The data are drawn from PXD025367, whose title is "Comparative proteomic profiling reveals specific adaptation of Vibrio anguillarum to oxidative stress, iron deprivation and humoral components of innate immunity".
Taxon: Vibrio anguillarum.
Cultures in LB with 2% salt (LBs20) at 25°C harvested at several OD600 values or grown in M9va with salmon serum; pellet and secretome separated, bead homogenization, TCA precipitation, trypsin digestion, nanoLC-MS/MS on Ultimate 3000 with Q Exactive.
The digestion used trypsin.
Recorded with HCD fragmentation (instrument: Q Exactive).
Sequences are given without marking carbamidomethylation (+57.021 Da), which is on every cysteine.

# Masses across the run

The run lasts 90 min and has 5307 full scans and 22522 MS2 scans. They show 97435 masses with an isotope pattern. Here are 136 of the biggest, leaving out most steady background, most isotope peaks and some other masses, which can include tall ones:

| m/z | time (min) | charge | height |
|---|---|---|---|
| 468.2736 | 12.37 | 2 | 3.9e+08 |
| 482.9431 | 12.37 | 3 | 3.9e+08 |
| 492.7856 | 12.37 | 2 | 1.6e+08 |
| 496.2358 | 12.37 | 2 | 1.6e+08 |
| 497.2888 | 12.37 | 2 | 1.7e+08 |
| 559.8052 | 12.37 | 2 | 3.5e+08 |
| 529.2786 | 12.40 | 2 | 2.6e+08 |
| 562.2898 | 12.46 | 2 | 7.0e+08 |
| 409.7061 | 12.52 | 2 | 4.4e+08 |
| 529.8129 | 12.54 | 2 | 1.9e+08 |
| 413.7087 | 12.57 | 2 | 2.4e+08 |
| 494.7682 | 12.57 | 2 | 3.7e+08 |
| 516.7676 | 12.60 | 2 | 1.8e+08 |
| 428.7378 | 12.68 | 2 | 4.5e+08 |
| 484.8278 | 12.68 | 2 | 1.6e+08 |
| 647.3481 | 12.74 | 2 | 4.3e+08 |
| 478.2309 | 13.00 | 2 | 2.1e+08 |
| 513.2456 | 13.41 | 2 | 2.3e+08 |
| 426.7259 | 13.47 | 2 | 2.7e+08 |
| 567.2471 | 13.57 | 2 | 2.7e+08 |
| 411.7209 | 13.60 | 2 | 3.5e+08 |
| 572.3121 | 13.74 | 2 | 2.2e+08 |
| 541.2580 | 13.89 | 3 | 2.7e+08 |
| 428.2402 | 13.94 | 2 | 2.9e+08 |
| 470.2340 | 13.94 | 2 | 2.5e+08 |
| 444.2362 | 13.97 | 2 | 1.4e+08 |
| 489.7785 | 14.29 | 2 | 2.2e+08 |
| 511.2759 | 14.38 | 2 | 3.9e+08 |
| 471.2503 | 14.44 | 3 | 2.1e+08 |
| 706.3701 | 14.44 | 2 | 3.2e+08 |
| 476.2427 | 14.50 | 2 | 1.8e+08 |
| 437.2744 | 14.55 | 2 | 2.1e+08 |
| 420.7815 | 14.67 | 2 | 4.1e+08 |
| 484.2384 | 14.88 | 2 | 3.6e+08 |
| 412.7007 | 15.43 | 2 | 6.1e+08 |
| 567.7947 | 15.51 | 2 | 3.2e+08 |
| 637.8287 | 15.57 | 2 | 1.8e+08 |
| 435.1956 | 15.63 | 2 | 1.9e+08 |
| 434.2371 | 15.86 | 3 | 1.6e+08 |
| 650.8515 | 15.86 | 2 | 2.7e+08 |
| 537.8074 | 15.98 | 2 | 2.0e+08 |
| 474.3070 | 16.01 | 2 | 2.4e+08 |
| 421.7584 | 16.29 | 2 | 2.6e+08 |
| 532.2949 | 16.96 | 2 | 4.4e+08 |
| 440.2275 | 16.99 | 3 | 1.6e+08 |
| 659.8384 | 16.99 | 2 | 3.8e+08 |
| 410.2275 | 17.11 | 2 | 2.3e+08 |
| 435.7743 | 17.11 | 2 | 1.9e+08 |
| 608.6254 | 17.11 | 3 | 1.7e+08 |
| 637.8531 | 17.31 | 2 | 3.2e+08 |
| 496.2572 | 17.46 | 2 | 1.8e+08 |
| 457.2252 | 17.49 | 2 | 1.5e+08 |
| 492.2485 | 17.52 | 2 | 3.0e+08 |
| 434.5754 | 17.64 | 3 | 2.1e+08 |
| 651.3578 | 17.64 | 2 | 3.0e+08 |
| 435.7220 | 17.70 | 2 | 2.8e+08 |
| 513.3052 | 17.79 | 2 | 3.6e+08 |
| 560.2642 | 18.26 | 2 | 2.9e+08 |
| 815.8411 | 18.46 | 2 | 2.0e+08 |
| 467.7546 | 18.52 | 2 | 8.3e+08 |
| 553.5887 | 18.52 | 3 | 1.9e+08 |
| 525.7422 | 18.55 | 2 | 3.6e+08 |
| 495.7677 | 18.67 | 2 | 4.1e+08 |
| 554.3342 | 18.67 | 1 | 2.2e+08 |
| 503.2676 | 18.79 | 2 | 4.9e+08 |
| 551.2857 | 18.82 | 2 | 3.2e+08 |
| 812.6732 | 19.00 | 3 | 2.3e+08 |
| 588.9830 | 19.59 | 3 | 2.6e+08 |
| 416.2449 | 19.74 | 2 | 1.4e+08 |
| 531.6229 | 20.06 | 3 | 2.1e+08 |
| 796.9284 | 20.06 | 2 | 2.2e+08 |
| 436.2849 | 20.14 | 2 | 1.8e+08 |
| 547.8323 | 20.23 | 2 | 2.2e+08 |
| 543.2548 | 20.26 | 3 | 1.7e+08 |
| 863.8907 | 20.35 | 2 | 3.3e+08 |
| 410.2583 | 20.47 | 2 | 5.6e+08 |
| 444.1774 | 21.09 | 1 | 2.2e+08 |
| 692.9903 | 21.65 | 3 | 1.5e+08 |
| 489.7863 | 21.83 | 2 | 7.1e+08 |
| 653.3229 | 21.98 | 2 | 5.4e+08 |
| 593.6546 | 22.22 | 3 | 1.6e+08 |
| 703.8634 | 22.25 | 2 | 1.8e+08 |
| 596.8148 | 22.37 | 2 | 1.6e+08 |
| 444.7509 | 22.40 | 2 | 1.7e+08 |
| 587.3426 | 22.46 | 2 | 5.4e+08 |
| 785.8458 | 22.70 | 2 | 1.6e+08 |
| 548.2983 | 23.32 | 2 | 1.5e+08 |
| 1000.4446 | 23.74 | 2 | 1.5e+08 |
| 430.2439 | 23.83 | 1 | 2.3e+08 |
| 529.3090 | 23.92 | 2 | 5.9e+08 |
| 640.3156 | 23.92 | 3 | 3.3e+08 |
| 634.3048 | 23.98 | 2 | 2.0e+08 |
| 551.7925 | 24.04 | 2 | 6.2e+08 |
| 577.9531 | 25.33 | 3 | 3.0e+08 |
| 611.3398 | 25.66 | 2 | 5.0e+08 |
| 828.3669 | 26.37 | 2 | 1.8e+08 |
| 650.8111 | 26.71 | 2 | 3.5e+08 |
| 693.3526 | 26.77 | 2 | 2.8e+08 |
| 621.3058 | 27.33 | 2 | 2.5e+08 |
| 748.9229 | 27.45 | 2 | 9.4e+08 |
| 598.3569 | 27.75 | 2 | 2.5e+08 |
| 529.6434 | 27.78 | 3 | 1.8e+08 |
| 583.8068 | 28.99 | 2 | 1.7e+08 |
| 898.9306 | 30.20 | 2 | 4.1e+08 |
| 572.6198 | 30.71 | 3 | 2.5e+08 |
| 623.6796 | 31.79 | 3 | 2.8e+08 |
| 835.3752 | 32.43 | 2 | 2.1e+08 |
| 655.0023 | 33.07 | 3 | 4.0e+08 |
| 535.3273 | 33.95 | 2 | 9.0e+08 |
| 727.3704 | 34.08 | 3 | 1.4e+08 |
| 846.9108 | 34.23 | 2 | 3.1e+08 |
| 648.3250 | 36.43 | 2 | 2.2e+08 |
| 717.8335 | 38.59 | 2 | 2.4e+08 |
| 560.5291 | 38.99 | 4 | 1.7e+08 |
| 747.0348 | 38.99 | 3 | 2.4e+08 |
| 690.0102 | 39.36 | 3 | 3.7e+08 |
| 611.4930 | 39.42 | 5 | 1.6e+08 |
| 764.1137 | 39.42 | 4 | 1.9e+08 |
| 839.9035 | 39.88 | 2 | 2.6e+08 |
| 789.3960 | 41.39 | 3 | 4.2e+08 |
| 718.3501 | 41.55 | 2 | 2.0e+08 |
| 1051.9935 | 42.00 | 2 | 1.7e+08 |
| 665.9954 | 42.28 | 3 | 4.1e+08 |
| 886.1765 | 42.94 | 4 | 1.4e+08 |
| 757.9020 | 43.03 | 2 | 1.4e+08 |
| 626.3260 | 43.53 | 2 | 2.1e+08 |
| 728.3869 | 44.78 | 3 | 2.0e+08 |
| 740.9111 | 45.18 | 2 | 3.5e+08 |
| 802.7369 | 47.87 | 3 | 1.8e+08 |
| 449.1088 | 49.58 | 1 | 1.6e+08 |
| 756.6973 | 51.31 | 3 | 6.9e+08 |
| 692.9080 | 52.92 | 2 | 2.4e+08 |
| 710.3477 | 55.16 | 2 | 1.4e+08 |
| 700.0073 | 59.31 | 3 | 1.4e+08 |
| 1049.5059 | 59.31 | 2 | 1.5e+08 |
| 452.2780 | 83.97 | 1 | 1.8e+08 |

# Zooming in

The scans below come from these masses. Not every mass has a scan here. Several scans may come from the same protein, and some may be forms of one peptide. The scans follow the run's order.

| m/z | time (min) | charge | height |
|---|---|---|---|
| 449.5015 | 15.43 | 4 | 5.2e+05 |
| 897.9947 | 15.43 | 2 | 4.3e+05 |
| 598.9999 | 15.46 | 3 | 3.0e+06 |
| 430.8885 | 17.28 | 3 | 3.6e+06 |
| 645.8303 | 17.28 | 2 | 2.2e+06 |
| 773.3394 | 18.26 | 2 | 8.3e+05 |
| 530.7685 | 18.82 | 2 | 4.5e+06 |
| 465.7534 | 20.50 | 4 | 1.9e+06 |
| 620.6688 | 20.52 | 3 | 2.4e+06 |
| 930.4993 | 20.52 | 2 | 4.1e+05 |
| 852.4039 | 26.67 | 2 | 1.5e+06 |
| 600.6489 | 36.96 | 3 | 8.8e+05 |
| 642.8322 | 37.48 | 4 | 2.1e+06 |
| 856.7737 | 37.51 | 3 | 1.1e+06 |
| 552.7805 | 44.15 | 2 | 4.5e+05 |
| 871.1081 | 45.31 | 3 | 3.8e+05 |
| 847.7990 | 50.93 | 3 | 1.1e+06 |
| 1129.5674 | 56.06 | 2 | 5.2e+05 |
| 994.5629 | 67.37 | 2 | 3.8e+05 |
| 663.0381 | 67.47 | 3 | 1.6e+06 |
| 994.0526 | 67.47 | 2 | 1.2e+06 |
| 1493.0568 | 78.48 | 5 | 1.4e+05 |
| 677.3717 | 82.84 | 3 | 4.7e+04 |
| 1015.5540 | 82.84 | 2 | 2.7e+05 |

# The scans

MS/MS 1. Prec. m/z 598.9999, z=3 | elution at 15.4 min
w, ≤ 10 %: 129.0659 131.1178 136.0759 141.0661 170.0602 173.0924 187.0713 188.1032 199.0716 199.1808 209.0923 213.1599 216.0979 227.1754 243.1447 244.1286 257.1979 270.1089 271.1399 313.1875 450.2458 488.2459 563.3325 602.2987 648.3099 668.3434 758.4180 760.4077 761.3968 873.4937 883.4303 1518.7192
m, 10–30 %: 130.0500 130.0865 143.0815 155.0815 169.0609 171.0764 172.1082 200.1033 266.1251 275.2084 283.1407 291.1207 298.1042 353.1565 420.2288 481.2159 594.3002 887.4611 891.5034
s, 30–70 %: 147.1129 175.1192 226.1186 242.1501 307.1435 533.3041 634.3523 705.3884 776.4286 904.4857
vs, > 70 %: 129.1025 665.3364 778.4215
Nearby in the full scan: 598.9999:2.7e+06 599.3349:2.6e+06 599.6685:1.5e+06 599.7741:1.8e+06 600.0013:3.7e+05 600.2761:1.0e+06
Peak labels:
| m/z | ion |
|---|---|
| 129.1025 | y1-H2O |
| 130.0865 | y1-NH3 |
| 143.0815 | internal AA |
| 147.1129 | y1 |
| 155.0815 | internal AT-H2O |
| 172.1082 | internal QA-CO |
| 173.0924 | internal AT |
| 188.1032 | a2 |
| 199.0716 | b2-NH3 |
| 199.1808 | internal LI-CO |
| 200.1033 | internal QA |
| 216.0979 | b2 |
| 226.1186 | internal AAT-H2O |
| 227.1754 | internal LI |
| 242.1501 | internal QL |
| 243.1447 | internal NK |
| 244.1286 | internal AAT |
| 257.1979 | y2-H2O |
| 266.1251 | internal HQ |
| 271.1399 | internal QAA |
| 275.2084 | y2 |
| 313.1875 | internal QLA |
| 353.1565 | b3 |
| 450.2458 | internal HQLA |
| 481.2159 | b4 |
| 533.3041 | y5 |
| 594.3002 | b5 |
| 634.3523 | y6 |
| 648.3099 | b6-NH3 |
| 665.3364 | b6 |
| 705.3884 | y7 |
| 758.4180 | y8-H2O |
| 760.4077 | b7-H2O |
| 761.3968 | b7-NH3 |
| 776.4286 | y8 |
| 778.4215 | b7 |
| 873.4937 | b8-H2O |
| 887.4611 | y9-NH3 |
| 891.5034 | b8 |
| 904.4857 | y9 |
Best hit: NTHQLALIQAATSGNKK (confidence 99%)
Source protein: Dihydroorotase (pyrC, A0AAW4AQE6)

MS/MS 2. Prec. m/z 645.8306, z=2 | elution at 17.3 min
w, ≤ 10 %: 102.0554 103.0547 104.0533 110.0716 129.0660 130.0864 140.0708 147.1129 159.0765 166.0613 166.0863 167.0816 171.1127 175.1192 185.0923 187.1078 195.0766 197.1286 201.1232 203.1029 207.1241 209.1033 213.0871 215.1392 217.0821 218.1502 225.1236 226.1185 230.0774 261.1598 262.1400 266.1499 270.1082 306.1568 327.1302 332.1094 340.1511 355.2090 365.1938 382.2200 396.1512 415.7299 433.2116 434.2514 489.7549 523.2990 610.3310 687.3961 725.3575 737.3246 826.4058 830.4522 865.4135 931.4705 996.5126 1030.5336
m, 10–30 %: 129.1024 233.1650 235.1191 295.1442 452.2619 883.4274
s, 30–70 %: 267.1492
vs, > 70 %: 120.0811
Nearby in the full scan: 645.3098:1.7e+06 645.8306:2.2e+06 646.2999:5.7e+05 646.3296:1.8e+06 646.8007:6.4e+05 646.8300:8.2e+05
Peak labels:
| m/z | ion |
|---|---|
| 110.0716 | Imm-H |
| 120.0811 | Imm-F |
| 129.1024 | y1-H2O |
| 130.0864 | y1-NH3 |
| 147.1129 | y1 |
| 159.0765 | internal GT |
| 171.1127 | internal LG |
| 201.1232 | y2-NH3 |
| 207.1241 | internal PH-CO |
| 209.1033 | internal HA |
| 217.0821 | internal TD |
| 218.1502 | y2 |
| 233.1650 | internal FL-CO |
| 235.1191 | internal PH |
| 261.1598 | internal FL |
| 267.1492 | a2 |
| 295.1442 | b2 |
| 306.1568 | internal APH |
| 355.2090 | y3 |
| 433.2116 | y9-H2O++ |
| 434.2514 | y4-H2O |
| 452.2619 | y4 |
| 489.7549 | y10-H2O++ |
| 523.2990 | y5 |
| 610.3310 | y6 |
| 725.3575 | y7 |
| 826.4058 | y8 |
| 865.4135 | y9-H2O |
| 883.4274 | y9 |
| 996.5126 | y10 |
Best hit: FFLGTDSAPHAK (confidence 99%)
Source protein: Dihydroorotase (pyrC, A0AAW4AQE6)

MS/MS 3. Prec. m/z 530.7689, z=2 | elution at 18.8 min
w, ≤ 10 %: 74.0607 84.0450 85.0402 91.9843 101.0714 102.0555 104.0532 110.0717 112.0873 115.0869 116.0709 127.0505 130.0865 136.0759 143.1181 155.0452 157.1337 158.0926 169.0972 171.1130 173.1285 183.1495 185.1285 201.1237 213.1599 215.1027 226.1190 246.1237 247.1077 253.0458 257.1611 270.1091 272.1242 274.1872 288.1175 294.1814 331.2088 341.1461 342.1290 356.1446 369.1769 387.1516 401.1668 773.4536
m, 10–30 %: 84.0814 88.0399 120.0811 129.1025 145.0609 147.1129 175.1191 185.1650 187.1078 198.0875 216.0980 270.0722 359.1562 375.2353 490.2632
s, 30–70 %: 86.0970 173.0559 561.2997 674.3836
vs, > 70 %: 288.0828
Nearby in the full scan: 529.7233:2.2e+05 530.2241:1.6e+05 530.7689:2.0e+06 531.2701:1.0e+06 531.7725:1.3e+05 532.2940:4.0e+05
Peak labels:
| m/z | ion |
|---|---|
| 74.0607 | Imm-T |
| 86.0970 | Imm-L/I |
| 88.0399 | a1 |
| 112.0873 | Imm-R-NH3 |
| 145.0609 | a2 |
| 155.0452 | b2-H2O |
| 157.1337 | internal LA-CO |
| 158.0926 | y1-NH3 |
| 173.0559 | b2 |
| 173.1285 | internal TV-CO |
| 175.1191 | y1 |
| 185.1285 | internal LA |
| 185.1650 | internal VL-CO |
| 187.1078 | internal DV-CO |
| 201.1237 | internal TV |
| 213.1599 | internal VL |
| 215.1027 | internal DV |
| 257.1611 | y2-NH3 |
| 270.0722 | b3-H2O |
| 270.1091 | internal ADT-H2O |
| 272.1242 | internal GDV |
| 274.1872 | y2 |
| 288.0828 | b3 |
| 288.1175 | internal ADT |
| 359.1562 | a4 |
| 375.2353 | y3 |
| 387.1516 | b4 |
| 490.2632 | y4 |
| 561.2997 | y5 |
| 674.3836 | y6 |
| 773.4536 | y7 |
Best hit: DGDVLADTVR (confidence 99%)
Source protein: Dihydroorotase (pyrC, A0AAW4AQE6)

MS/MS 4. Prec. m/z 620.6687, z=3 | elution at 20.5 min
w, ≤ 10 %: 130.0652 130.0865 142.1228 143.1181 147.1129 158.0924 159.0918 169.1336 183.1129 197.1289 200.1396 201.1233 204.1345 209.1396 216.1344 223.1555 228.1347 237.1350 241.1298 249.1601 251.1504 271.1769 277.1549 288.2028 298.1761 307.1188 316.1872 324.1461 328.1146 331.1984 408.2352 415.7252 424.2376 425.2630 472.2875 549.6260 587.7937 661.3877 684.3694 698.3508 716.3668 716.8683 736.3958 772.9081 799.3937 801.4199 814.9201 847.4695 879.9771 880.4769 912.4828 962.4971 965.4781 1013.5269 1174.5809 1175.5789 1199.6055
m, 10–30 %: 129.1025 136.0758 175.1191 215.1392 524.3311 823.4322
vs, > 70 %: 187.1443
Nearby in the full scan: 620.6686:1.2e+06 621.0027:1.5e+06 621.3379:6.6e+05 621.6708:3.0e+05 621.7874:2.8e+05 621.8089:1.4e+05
Peak labels:
| m/z | ion |
|---|---|
| 158.0924 | y1-NH3 |
| 159.0918 | Imm-W |
| 175.1191 | y1 |
| 187.1443 | a2 |
| 197.1289 | b2-H2O |
| 209.1396 | internal HV-CO |
| 215.1392 | b2 |
| 223.1555 | internal HL-CO |
| 237.1350 | internal HV |
| 251.1504 | internal HL |
| 271.1769 | y2-NH3 |
| 288.2028 | y2 |
| 298.1761 | b3-H2O |
| 316.1872 | b3 |
| 324.1461 | internal WH |
| 328.1146 | internal PDD |
| 331.1984 | y5++ |
| 408.2352 | y3-NH3 |
| 415.7252 | y6-NH3++ |
| 424.2376 | y6++ |
| 425.2630 | y3 |
| 472.2875 | internal TITR |
| 524.3311 | y4 |
| 587.7937 | y9++ |
| 661.3877 | y5 |
| 716.3668 | y11++ |
| 716.8683 | y11++ M+1 |
| 772.9081 | y12++ |
| 814.9201 | y13-NH3++ |
| 823.4322 | y13++ |
| 847.4695 | y6 |
| 879.9771 | y14++ |
| 880.4769 | y14++ M+1 |
| 962.4971 | y7 |
| 1013.5269 | b9 |
| 1174.5809 | y9 |
| 1175.5789 | y9 M+1 |
| 1199.6055 | b10 |
Best hit: TLTITRPDDWHVHLR (confidence 99%)
Source protein: Dihydroorotase (pyrC, A0AAW4AQE6)

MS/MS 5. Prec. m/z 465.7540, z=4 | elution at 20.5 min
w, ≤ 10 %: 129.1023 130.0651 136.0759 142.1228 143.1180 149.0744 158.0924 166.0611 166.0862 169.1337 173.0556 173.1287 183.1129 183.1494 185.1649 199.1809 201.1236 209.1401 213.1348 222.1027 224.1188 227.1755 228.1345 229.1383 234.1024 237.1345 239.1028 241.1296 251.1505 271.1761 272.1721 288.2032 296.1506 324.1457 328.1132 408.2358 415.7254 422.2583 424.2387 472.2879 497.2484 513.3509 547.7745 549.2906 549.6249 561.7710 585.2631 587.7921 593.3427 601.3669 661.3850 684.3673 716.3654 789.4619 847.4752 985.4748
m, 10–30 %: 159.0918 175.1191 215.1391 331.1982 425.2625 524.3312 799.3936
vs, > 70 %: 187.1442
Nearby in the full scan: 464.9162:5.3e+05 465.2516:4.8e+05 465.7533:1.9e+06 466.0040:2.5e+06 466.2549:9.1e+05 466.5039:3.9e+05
The same neutral mass as scan 4, in a different charge state and at about the same time. Recurring here: scan 4's y3, y4, y5, y5++, y6, y6++, y9++ and y11++.
Peak labels:
| m/z | ion |
|---|---|
| 158.0924 | y1-NH3 |
| 159.0918 | Imm-W |
| 175.1191 | y1 |
| 187.1442 | a2 |
| 209.1401 | internal HV-CO |
| 213.1348 | y3++ |
| 215.1391 | b2 |
| 237.1345 | internal HV |
| 251.1505 | internal HL |
| 271.1761 | y2-NH3 |
| 288.2032 | y2 |
| 296.1506 | internal WH-CO |
| 324.1457 | internal WH |
| 328.1132 | internal PDD |
| 331.1982 | y5++ |
| 408.2358 | y3-NH3 |
| 415.7254 | y6-NH3++ |
| 424.2387 | y6++ |
| 425.2625 | y3 |
| 472.2879 | internal TITR |
| 524.3312 | y4 |
| 549.2906 | y13+++ |
| 549.6249 | y13+++ M+1 |
| 587.7921 | y9++ |
| 661.3850 | y5 |
| 716.3654 | y11++ |
| 847.4752 | y6 |
Best hit: TLTITRPDDWHVHLR (confidence 99%)
Source protein: Dihydroorotase (pyrC, A0AAW4AQE6)

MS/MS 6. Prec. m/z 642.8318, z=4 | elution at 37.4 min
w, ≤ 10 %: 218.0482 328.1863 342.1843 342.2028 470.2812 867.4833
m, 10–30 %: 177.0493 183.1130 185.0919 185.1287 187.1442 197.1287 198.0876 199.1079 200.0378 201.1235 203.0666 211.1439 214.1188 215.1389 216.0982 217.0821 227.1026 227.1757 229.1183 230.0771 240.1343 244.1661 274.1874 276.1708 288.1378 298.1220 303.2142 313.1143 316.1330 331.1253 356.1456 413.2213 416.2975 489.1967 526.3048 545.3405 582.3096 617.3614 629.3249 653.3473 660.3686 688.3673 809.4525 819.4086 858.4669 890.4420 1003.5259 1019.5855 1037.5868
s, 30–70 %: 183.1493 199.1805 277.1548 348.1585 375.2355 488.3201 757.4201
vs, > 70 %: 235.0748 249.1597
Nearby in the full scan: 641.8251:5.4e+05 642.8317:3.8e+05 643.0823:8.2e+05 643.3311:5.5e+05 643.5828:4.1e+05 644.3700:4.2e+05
Peak labels:
| m/z | ion |
|---|---|
| 203.0666 | b2 |
| 303.2142 | y2 |
| 416.2975 | y3 |
| 545.3405 | y4 |
| 660.3686 | y5 |
| 688.3673 | b6 |
| 757.4201 | y6 |
| 819.4086 | b7 |
| 858.4669 | y7 |
| 890.4420 | b8 |
| 1003.5259 | b9 |
Best hit: DSFKPLMALYLTDNTTPDEIRK (confidence 99%)
Source protein: Dihydroorotase (pyrC, A0AAW4AQE6)

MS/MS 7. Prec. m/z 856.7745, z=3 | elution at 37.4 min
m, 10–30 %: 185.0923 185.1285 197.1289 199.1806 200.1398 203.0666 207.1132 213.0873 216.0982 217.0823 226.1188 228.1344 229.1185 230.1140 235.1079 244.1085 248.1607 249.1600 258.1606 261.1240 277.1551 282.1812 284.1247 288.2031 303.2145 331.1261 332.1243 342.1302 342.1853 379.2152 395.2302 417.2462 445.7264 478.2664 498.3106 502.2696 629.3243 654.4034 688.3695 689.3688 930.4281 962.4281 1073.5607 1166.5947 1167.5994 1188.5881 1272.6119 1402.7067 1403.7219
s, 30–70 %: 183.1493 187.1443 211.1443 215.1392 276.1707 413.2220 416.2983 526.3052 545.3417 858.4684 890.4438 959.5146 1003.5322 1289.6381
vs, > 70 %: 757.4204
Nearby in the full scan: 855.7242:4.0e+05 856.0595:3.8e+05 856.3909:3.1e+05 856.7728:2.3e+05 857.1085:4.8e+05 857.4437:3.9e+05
Same neutral mass as scan 6, in a different charge state and at about the same time. Recurring here: that scan's b6, b8, b9, y2, y3, y4, y6 and y7.
Peak labels:
| m/z | ion |
|---|---|
| 183.1493 | internal PL-CO |
| 185.0923 | internal PD-CO |
| 185.1285 | internal AL |
| 187.1443 | internal LT-CO |
| 197.1289 | internal LT-H2O |
| 200.1398 | y3-NH3++ |
| 203.0666 | b2 |
| 207.1132 | internal SF-CO |
| 211.1443 | internal PL |
| 213.0873 | internal PD |
| 215.1392 | internal LT |
| 216.0982 | internal NT |
| 217.0823 | internal TD |
| 235.1079 | internal SF |
| 249.1600 | internal LY-CO |
| 276.1707 | internal FK |
| 277.1551 | internal LY |
| 303.2145 | y2 |
| 331.1261 | internal TDN |
| 332.1243 | b3-H2O |
| 342.1302 | internal PDE |
| 342.1853 | internal PLM |
| 379.2152 | y6++ |
| 413.2220 | internal PLMA |
| 416.2983 | y3 |
| 445.7264 | b8++ |
| 502.2696 | b9++ |
| 526.3052 | internal PLMAL |
| 545.3417 | y4 |
| 688.3695 | b6 |
| 689.3688 | internal PLMALY |
| 757.4204 | y6 |
| 858.4684 | y7 |
| 890.4438 | b8 |
| 959.5146 | y8 |
| 1003.5322 | b9 |
| 1073.5607 | y9 |
| 1166.5947 | b10 |
| 1167.5994 | b10 M+1 |
| 1188.5881 | y10 |
| 1272.6119 | y11-NH3 |
| 1289.6381 | y11 |
| 1402.7067 | y12 |
| 1403.7219 | y12 M+1 |
Best hit: DSFKPLMALYLTDNTTPDEIRK (confidence 99%)
Source protein: Dihydroorotase (pyrC, A0AAW4AQE6)

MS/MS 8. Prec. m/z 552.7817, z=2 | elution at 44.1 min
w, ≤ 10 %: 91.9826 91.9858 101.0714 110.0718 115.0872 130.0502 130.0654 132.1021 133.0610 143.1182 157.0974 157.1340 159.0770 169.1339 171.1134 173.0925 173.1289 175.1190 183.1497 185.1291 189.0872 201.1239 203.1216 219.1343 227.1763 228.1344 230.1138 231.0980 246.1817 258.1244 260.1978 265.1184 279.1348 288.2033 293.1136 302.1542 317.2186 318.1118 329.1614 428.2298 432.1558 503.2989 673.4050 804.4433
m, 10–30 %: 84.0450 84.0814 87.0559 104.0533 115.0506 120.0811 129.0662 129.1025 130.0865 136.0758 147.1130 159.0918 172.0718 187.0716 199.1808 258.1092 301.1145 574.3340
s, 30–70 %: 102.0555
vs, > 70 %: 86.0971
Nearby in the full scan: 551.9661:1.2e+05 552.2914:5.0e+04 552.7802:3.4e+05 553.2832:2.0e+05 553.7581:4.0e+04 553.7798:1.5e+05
Peak labels:
| m/z | ion |
|---|---|
| 84.0450 | Imm-E-H2O |
| 84.0814 | Imm-K-NH3 |
| 87.0559 | a1 |
| 102.0555 | Imm-E |
| 104.0533 | Imm-M |
| 115.0506 | b1 |
| 129.1025 | y1-H2O |
| 130.0865 | y1-NH3 |
| 147.1130 | y1 |
| 159.0918 | Imm-W |
| 172.0718 | b2 |
| 246.1817 | y2 |
| 301.1145 | b3 |
| 302.1542 | internal MVA |
| 317.2186 | y3 |
| 318.1118 | internal GEM |
| 329.1614 | internal AWA |
| 428.2298 | internal VAWA |
| 432.1558 | b4 |
| 503.2989 | y4 |
| 574.3340 | y5 |
| 673.4050 | y6 |
| 804.4433 | y7 |
Best hit: (+43.01)-AGEMVAWAVK (confidence 85%) / something else (confidence 15%)
Source protein: Dihydroorotase (pyrC, A0AAW4AQE6)

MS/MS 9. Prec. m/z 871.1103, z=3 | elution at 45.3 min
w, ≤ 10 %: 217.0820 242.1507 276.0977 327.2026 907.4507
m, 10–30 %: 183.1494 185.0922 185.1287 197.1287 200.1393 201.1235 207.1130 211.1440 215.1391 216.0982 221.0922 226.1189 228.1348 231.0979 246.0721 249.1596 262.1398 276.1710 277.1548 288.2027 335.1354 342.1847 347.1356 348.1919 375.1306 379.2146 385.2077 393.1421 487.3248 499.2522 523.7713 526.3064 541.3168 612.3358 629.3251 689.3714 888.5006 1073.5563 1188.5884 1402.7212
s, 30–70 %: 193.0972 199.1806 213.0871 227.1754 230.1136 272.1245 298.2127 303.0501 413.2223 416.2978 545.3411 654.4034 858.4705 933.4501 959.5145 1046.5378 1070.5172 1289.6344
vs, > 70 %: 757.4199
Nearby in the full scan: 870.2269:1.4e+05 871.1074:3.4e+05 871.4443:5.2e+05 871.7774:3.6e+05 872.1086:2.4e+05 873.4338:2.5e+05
Compared with scan 7, the neutral mass is about 43.01 Da heavier. Shared peaks include scan 7's y6, y6++, y7, y8, y9, y10, y11 and y12. Moved by the same mass, divided by the ion's charge: scan 7's b2 to 246.0721, b8 to 933.4501, b9 to 1046.5378, b9++ to 523.7713.
Peak labels:
| m/z | ion |
|---|---|
| 200.1393 | y3-NH3++ |
| 246.0721 | b2 |
| 342.1847 | internal PLM |
| 348.1919 | internal ALY |
| 375.1306 | b3-H2O |
| 379.2146 | y6++ |
| 393.1421 | b3 |
| 413.2223 | internal PLMA |
| 416.2978 | y3 |
| 523.7713 | b9++ |
| 526.3064 | internal PLMAL |
| 545.3411 | y4 |
| 689.3714 | internal PLMALY |
| 757.4199 | y6 |
| 858.4705 | y7 |
| 933.4501 | b8 |
| 959.5145 | y8 |
| 1046.5378 | b9 |
| 1073.5563 | y9 |
| 1188.5884 | y10 |
| 1289.6344 | y11 |
| 1402.7212 | y12 |
Best hit: (+43.01)-DSFKPLMALYLTDNTTPDEIRK (confidence 75%) / something else (confidence 25%)
Source protein: Dihydroorotase (pyrC, A0AAW4AQE6), if the peptide is right

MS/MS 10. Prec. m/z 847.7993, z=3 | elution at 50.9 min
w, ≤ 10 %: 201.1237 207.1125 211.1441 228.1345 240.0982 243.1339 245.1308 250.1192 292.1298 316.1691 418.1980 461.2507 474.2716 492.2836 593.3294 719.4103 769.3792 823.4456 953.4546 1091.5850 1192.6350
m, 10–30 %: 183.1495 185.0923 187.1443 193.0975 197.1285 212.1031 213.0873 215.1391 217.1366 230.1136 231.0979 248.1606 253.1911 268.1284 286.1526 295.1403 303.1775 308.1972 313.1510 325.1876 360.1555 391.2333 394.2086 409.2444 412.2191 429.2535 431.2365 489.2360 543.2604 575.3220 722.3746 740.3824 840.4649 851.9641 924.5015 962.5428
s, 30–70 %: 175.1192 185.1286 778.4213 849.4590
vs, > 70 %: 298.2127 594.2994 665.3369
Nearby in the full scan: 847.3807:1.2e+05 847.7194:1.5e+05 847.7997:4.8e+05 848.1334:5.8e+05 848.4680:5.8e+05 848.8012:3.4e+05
Peak labels:
| m/z | ion |
|---|---|
| 175.1192 | y1 |
| 183.1495 | internal PI-CO |
| 185.1286 | b2 |
| 187.1443 | internal IT-CO |
| 197.1285 | internal VP |
| 201.1237 | internal TV |
| 211.1441 | internal PI |
| 212.1031 | internal PN |
| 213.0873 | internal TE-H2O |
| 215.1391 | internal IT |
| 217.1366 | internal IM-CO |
| 231.0979 | internal TE |
| 243.1339 | internal EL |
| 245.1308 | internal IM |
| 286.1526 | y2-NH3 |
| 292.1298 | internal YQ |
| 295.1403 | internal PNT-H2O |
| 298.2127 | b3 |
| 303.1775 | y2 |
| 308.1972 | internal PPI |
| 313.1510 | internal PNT |
| 409.2444 | internal PPIT |
| 412.2191 | internal PNTV |
| 429.2535 | b4 |
| 431.2365 | y3 |
| 594.2994 | y4 |
| 665.3369 | y5 |
| 778.4213 | y6 |
| 823.4456 | b8-NH3 |
| 840.4649 | b8 |
| 849.4590 | y7 |
| 962.5428 | y8 |
| 1091.5850 | y9 |
| 1192.6350 | y10 |
Best hit: ALIMPNTVPPITTTELALAYQQR (confidence 99%)
Source protein: Dihydroorotase (pyrC, A0AAW4AQE6)

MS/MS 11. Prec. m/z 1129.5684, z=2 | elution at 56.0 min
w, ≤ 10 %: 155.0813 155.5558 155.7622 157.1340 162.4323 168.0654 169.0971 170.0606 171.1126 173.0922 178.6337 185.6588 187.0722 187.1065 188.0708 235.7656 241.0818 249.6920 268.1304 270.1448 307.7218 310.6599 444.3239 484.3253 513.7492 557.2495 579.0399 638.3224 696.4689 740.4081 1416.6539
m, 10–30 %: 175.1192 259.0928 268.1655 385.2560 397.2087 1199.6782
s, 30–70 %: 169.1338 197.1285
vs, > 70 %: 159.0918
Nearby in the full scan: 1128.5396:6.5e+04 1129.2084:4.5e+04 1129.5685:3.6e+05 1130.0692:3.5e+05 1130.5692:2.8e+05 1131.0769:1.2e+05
Peak labels:
| m/z | ion |
|---|---|
| 159.0918 | Imm-W |
| 169.1338 | internal PV-CO |
| 171.1126 | internal VA |
| 175.1192 | y1 |
| 197.1285 | internal PV |
| 241.0818 | b2-H2O |
| 259.0928 | b2 |
| 268.1655 | internal PVA |
| 385.2560 | y3 |
| 397.2087 | internal PVAE |
| 484.3253 | y4 |
| 1199.6782 | y11 |
Best hit: EEWPVAESMPFGSDIVVPIR (confidence 70%) / something else (confidence 30%)
Source protein: Dihydroorotase (pyrC, A0AAW4AQE6), if the peptide is right

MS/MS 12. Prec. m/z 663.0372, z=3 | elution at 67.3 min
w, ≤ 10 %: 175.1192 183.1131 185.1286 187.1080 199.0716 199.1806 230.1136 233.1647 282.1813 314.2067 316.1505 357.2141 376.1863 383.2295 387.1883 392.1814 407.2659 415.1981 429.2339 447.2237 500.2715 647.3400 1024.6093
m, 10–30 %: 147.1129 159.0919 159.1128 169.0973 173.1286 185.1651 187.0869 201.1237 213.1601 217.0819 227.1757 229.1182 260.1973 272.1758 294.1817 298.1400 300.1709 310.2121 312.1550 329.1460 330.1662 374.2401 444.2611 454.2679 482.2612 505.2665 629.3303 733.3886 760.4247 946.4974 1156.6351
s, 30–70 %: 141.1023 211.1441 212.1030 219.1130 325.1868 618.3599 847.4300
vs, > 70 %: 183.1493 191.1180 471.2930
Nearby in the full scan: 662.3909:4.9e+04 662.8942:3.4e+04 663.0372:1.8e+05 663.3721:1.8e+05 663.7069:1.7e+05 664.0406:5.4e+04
Peak labels:
| m/z | ion |
|---|---|
| 141.1023 | internal AP-CO |
| 147.1129 | y1 |
| 169.0973 | internal AP |
| 173.1286 | internal TV-CO |
| 183.1131 | internal TV-H2O |
| 183.1493 | internal PI-CO |
| 185.1286 | internal LA |
| 185.1651 | internal VL-CO |
| 191.1180 | a2 |
| 199.0716 | internal DT-H2O |
| 201.1237 | internal TV |
| 211.1441 | internal PI |
| 212.1030 | internal PN |
| 213.1601 | internal VL |
| 217.0819 | internal DT |
| 219.1130 | b2 |
| 229.1182 | internal LD |
| 260.1973 | y2 |
| 282.1813 | internal LAP |
| 298.1400 | internal DTV-H2O |
| 310.2121 | internal PIV |
| 312.1550 | internal LDT-H2O |
| 314.2067 | internal TVL |
| 316.1505 | internal DTV |
| 325.1868 | internal PNL |
| 329.1460 | internal VND |
| 330.1662 | internal LDT |
| 357.2141 | y3-NH3 |
| 374.2401 | y3 |
| 376.1863 | internal FLD |
| 429.2339 | internal LDTV |
| 447.2237 | b4 |
| 454.2679 | y4-NH3 |
| 471.2930 | y4 |
| 618.3599 | y5 |
| 629.3303 | b6-H2O |
| 647.3400 | b6 |
| 733.3886 | y6 |
| 760.4247 | b7 |
| 847.4300 | y7 |
| 946.4974 | y8 |
| 1156.6351 | y10 |
Best hit: AFLDTVLAPIVNDFPNLK (confidence 99%)
Source protein: Dihydroorotase (pyrC, A0AAW4AQE6)

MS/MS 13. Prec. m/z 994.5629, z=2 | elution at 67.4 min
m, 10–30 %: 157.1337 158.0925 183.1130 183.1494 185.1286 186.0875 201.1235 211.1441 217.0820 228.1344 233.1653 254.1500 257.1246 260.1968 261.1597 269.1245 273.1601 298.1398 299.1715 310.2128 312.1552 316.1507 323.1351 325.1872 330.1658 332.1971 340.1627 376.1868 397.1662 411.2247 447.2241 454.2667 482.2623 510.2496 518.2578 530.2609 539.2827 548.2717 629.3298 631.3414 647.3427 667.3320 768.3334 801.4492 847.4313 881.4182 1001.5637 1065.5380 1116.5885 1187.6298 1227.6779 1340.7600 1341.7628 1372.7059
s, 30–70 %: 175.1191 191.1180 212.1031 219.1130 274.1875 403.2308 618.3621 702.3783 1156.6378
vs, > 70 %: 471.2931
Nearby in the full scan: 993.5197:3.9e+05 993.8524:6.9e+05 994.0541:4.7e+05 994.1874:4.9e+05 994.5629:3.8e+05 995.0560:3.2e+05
Peak labels:
| m/z | ion |
|---|---|
| 191.1180 | a2 |
| 219.1130 | b2 |
| 260.1968 | y2 |
| 298.1398 | internal DTV-H2O |
| 310.2128 | internal PIV |
| 312.1552 | internal LDT-H2O |
| 316.1507 | internal DTV |
| 325.1872 | internal PNL |
| 330.1658 | internal LDT |
| 332.1971 | b3 |
| 376.1868 | internal FLD |
| 447.2241 | b4 |
| 454.2667 | y4-NH3 |
| 471.2931 | y4 |
| 530.2609 | b5-H2O |
| 539.2827 | internal PIVND |
| 548.2717 | b5 |
| 618.3621 | y5 |
| 629.3298 | b6-H2O |
| 647.3427 | b6 |
| 847.4313 | y7 |
| 1156.6378 | y10 |
| 1227.6779 | y11 |
| 1340.7600 | y12 |
| 1341.7628 | y12 M+1 |
Best hit: AFLDTVLAPIVNDFPNLK selected as M+1 (confidence 90%)
Source protein: Dihydroorotase (pyrC, A0AAW4AQE6)

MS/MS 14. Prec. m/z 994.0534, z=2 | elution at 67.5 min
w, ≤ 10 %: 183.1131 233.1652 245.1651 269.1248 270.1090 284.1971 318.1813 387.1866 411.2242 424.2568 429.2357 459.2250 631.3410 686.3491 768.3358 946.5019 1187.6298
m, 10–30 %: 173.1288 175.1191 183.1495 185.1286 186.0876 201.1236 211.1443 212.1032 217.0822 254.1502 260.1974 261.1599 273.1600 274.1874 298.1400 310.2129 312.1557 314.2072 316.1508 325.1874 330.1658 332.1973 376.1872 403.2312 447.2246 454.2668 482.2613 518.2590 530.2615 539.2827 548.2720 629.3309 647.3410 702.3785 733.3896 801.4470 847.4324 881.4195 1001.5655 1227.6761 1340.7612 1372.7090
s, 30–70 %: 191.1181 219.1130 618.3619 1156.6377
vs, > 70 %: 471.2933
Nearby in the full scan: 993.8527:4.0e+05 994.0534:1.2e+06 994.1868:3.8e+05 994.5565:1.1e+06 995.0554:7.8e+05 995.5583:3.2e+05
Same neutral mass as scan 12, at another charge and at about the same time. The peaks in common include scan 12's b6, y2, y4, y5, y6, y7, y8 and y10.
Peak labels:
| m/z | ion |
|---|---|
| 173.1288 | internal TV-CO |
| 183.1131 | internal TV-H2O |
| 183.1495 | internal PI-CO |
| 185.1286 | internal LA |
| 191.1181 | a2 |
| 201.1236 | internal TV |
| 211.1443 | internal PI |
| 212.1032 | internal PN |
| 217.0822 | internal DT |
| 219.1130 | b2 |
| 233.1652 | internal FL-CO |
| 260.1974 | y2 |
| 261.1599 | internal FL |
| 284.1971 | internal VLA |
| 298.1400 | internal DTV-H2O |
| 310.2129 | internal PIV |
| 312.1557 | internal LDT-H2O |
| 314.2072 | internal TVL |
| 316.1508 | internal DTV |
| 325.1874 | internal PNL |
| 330.1658 | internal LDT |
| 332.1973 | b3 |
| 376.1872 | internal FLD |
| 424.2568 | internal PIVN |
| 429.2357 | internal LDTV |
| 447.2246 | b4 |
| 454.2668 | y4-NH3 |
| 471.2933 | y4 |
| 530.2615 | b5-H2O |
| 539.2827 | internal PIVND |
| 548.2720 | b5 |
| 618.3619 | y5 |
| 629.3309 | b6-H2O |
| 647.3410 | b6 |
| 686.3491 | internal PIVNDF |
| 733.3896 | y6 |
| 847.4324 | y7 |
| 946.5019 | y8 |
| 1156.6377 | y10 |
| 1227.6761 | y11 |
| 1340.7612 | y12 |
Best hit: AFLDTVLAPIVNDFPNLK (confidence 99%)
Source protein: Dihydroorotase (pyrC, A0AAW4AQE6)

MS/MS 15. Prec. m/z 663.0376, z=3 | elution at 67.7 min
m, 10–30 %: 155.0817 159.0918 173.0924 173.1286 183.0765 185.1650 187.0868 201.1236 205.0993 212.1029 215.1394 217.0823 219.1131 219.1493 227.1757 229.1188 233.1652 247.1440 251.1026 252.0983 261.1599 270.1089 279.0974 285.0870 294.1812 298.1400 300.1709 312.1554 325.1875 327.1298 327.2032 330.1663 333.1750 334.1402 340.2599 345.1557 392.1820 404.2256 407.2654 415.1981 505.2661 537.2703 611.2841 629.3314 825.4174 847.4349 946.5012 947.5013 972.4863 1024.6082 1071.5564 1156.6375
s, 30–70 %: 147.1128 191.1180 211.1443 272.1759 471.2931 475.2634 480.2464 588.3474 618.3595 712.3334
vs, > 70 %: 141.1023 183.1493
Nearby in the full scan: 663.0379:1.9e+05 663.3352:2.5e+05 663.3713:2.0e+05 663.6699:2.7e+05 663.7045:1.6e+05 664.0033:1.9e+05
Same precursor as scan 12 and at about the same time. Shared peaks include that scan's b2, y1, y4, y5, y7, y8 and y10.
Peak labels:
| m/z | ion |
|---|---|
| 147.1128 | y1 |
| 191.1180 | a2 |
| 219.1131 | b2 |
| 471.2931 | y4 |
| 618.3595 | y5 |
| 629.3314 | b6-H2O |
| 847.4349 | y7 |
| 946.5012 | y8 |
| 947.5013 | y8 M+1 |
| 1156.6375 | y10 |
Best hit: AFLDTVLAPIVNDFPNLK (confidence 90%)
Source protein: Dihydroorotase (pyrC, A0AAW4AQE6)

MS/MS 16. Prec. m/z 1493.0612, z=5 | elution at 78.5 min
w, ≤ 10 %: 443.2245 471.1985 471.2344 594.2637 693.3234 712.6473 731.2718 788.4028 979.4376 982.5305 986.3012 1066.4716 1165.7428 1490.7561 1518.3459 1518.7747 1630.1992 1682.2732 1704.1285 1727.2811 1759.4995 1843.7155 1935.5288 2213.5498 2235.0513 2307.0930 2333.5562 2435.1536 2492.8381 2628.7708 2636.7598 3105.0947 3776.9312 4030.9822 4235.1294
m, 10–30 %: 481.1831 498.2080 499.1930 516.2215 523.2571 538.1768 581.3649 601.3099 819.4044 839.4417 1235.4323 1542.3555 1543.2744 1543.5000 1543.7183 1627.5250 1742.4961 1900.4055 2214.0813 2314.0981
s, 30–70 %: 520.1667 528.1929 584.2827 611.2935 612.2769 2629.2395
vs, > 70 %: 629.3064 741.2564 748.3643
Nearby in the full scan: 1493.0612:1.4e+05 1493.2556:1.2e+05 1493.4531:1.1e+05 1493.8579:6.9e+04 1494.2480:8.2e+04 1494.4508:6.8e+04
Peak labels: none made
Best hit: unknown

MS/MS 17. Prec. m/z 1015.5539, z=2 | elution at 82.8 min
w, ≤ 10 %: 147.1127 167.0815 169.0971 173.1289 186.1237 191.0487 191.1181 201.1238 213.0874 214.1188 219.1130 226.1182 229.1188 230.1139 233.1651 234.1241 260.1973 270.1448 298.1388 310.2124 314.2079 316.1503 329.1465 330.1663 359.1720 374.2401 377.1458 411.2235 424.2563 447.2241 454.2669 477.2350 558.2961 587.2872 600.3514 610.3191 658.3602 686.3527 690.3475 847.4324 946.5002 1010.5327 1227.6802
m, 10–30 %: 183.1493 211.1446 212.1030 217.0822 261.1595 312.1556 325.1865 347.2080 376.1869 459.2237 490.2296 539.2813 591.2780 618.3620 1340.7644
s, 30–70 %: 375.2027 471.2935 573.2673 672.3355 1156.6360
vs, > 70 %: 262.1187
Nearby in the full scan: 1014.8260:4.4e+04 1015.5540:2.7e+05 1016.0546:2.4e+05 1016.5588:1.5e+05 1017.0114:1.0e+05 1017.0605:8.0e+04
Compared with scan 14, this peptide measures about 43.00 Da heavier. The peaks in common include scan 14's y2, y4, y5, y7, y8, y10, y11 and y12. Shifted by that mass: scan 14's b2 to 262.1187, b3 to 375.2027, b4 to 490.2296, b5 to 591.2780, b6 to 690.3475.
Peak labels:
| m/z | ion |
|---|---|
| 147.1127 | y1 |
| 169.0971 | internal AP |
| 173.1289 | internal TV-CO |
| 183.1493 | internal PI-CO |
| 186.1237 | internal VN-CO |
| 201.1238 | internal TV |
| 211.1446 | internal PI |
| 212.1030 | internal PN |
| 214.1188 | internal VN |
| 217.0822 | internal DT |
| 229.1188 | internal LD |
| 233.1651 | internal FL-CO |
| 234.1241 | a2 |
| 260.1973 | y2 |
| 261.1595 | internal FL |
| 262.1187 | b2 |
| 298.1388 | internal DTV-H2O |
| 310.2124 | internal PIV |
| 312.1556 | internal LDT-H2O |
| 314.2079 | internal TVL |
| 316.1503 | internal DTV |
| 325.1865 | internal PNL |
| 329.1465 | internal VND |
| 330.1663 | internal LDT |
| 347.2080 | a3 |
| 359.1720 | internal FPN |
| 374.2401 | y3 |
| 375.2027 | b3 |
| 376.1869 | internal FLD |
| 377.1458 | internal NDF |
| 424.2563 | internal PIVN |
| 454.2669 | y4-NH3 |
| 471.2935 | y4 |
| 477.2350 | internal FLDT |
| 490.2296 | b4 |
| 539.2813 | internal PIVND |
| 573.2673 | b5-H2O |
| 591.2780 | b5 |
| 618.3620 | y5 |
| 672.3355 | b6-H2O |
| 686.3527 | internal PIVNDF |
| 690.3475 | b6 |
| 847.4324 | y7 |
| 946.5002 | y8 |
| 1156.6360 | y10 |
| 1227.6802 | y11 |
| 1340.7644 | y12 |
Best hit: (+43.01)-AFLDTVLAPIVNDFPNLK (confidence 90%)
Source protein: Dihydroorotase (pyrC, A0AAW4AQE6)

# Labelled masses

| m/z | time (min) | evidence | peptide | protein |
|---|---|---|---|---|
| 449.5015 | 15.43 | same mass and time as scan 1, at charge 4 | NTHQLALIQAATSGNKK | pyrC |
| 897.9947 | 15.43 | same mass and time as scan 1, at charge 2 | NTHQLALIQAATSGNKK | pyrC |
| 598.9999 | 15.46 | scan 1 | NTHQLALIQAATSGNKK | pyrC |
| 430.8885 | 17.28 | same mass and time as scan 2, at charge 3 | FFLGTDSAPHAK | pyrC |
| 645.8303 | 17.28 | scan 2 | FFLGTDSAPHAK | pyrC |
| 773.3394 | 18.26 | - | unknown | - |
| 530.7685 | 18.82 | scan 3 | DGDVLADTVR | pyrC |
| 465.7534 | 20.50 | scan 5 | TLTITRPDDWHVHLR | pyrC |
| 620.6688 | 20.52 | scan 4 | TLTITRPDDWHVHLR | pyrC |
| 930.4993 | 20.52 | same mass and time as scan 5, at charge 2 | TLTITRPDDWHVHLR | pyrC |
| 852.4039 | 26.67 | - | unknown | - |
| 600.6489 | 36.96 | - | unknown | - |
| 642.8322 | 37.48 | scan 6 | DSFKPLMALYLTDNTTPDEIRK | pyrC |
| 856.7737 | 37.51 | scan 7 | DSFKPLMALYLTDNTTPDEIRK | pyrC |
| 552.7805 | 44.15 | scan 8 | (+43.01)-AGEMVAWAVK | pyrC |
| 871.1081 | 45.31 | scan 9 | (+43.01)-DSFKPLMALYLTDNTTPDEIRK (uncertain) | pyrC, if the peptide is right |
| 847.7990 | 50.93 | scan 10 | ALIMPNTVPPITTTELALAYQQR | pyrC |
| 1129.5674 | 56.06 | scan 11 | EEWPVAESMPFGSDIVVPIR (uncertain) | pyrC, if the peptide is right |
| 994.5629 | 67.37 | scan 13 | AFLDTVLAPIVNDFPNLK selected as M+1 | pyrC |
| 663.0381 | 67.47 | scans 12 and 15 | AFLDTVLAPIVNDFPNLK | pyrC |
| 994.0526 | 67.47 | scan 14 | AFLDTVLAPIVNDFPNLK | pyrC |
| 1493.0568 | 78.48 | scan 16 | unknown | - |
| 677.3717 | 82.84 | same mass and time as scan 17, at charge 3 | (+43.01)-AFLDTVLAPIVNDFPNLK | pyrC |
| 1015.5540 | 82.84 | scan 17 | (+43.01)-AFLDTVLAPIVNDFPNLK | pyrC |

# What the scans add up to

- Scans 1, 2, 3, 4, 5, 6, 7, 8, 10, 12, 13, 14, 15 and 17: 8 peptides of Dihydroorotase (pyrC, A0AAW4AQE6). These scans cover residues 3-27, 36-58, 66-87, 151-168, 224-252 and 333-342 of its 342 residues. Scans 9 and 11 may belong here too.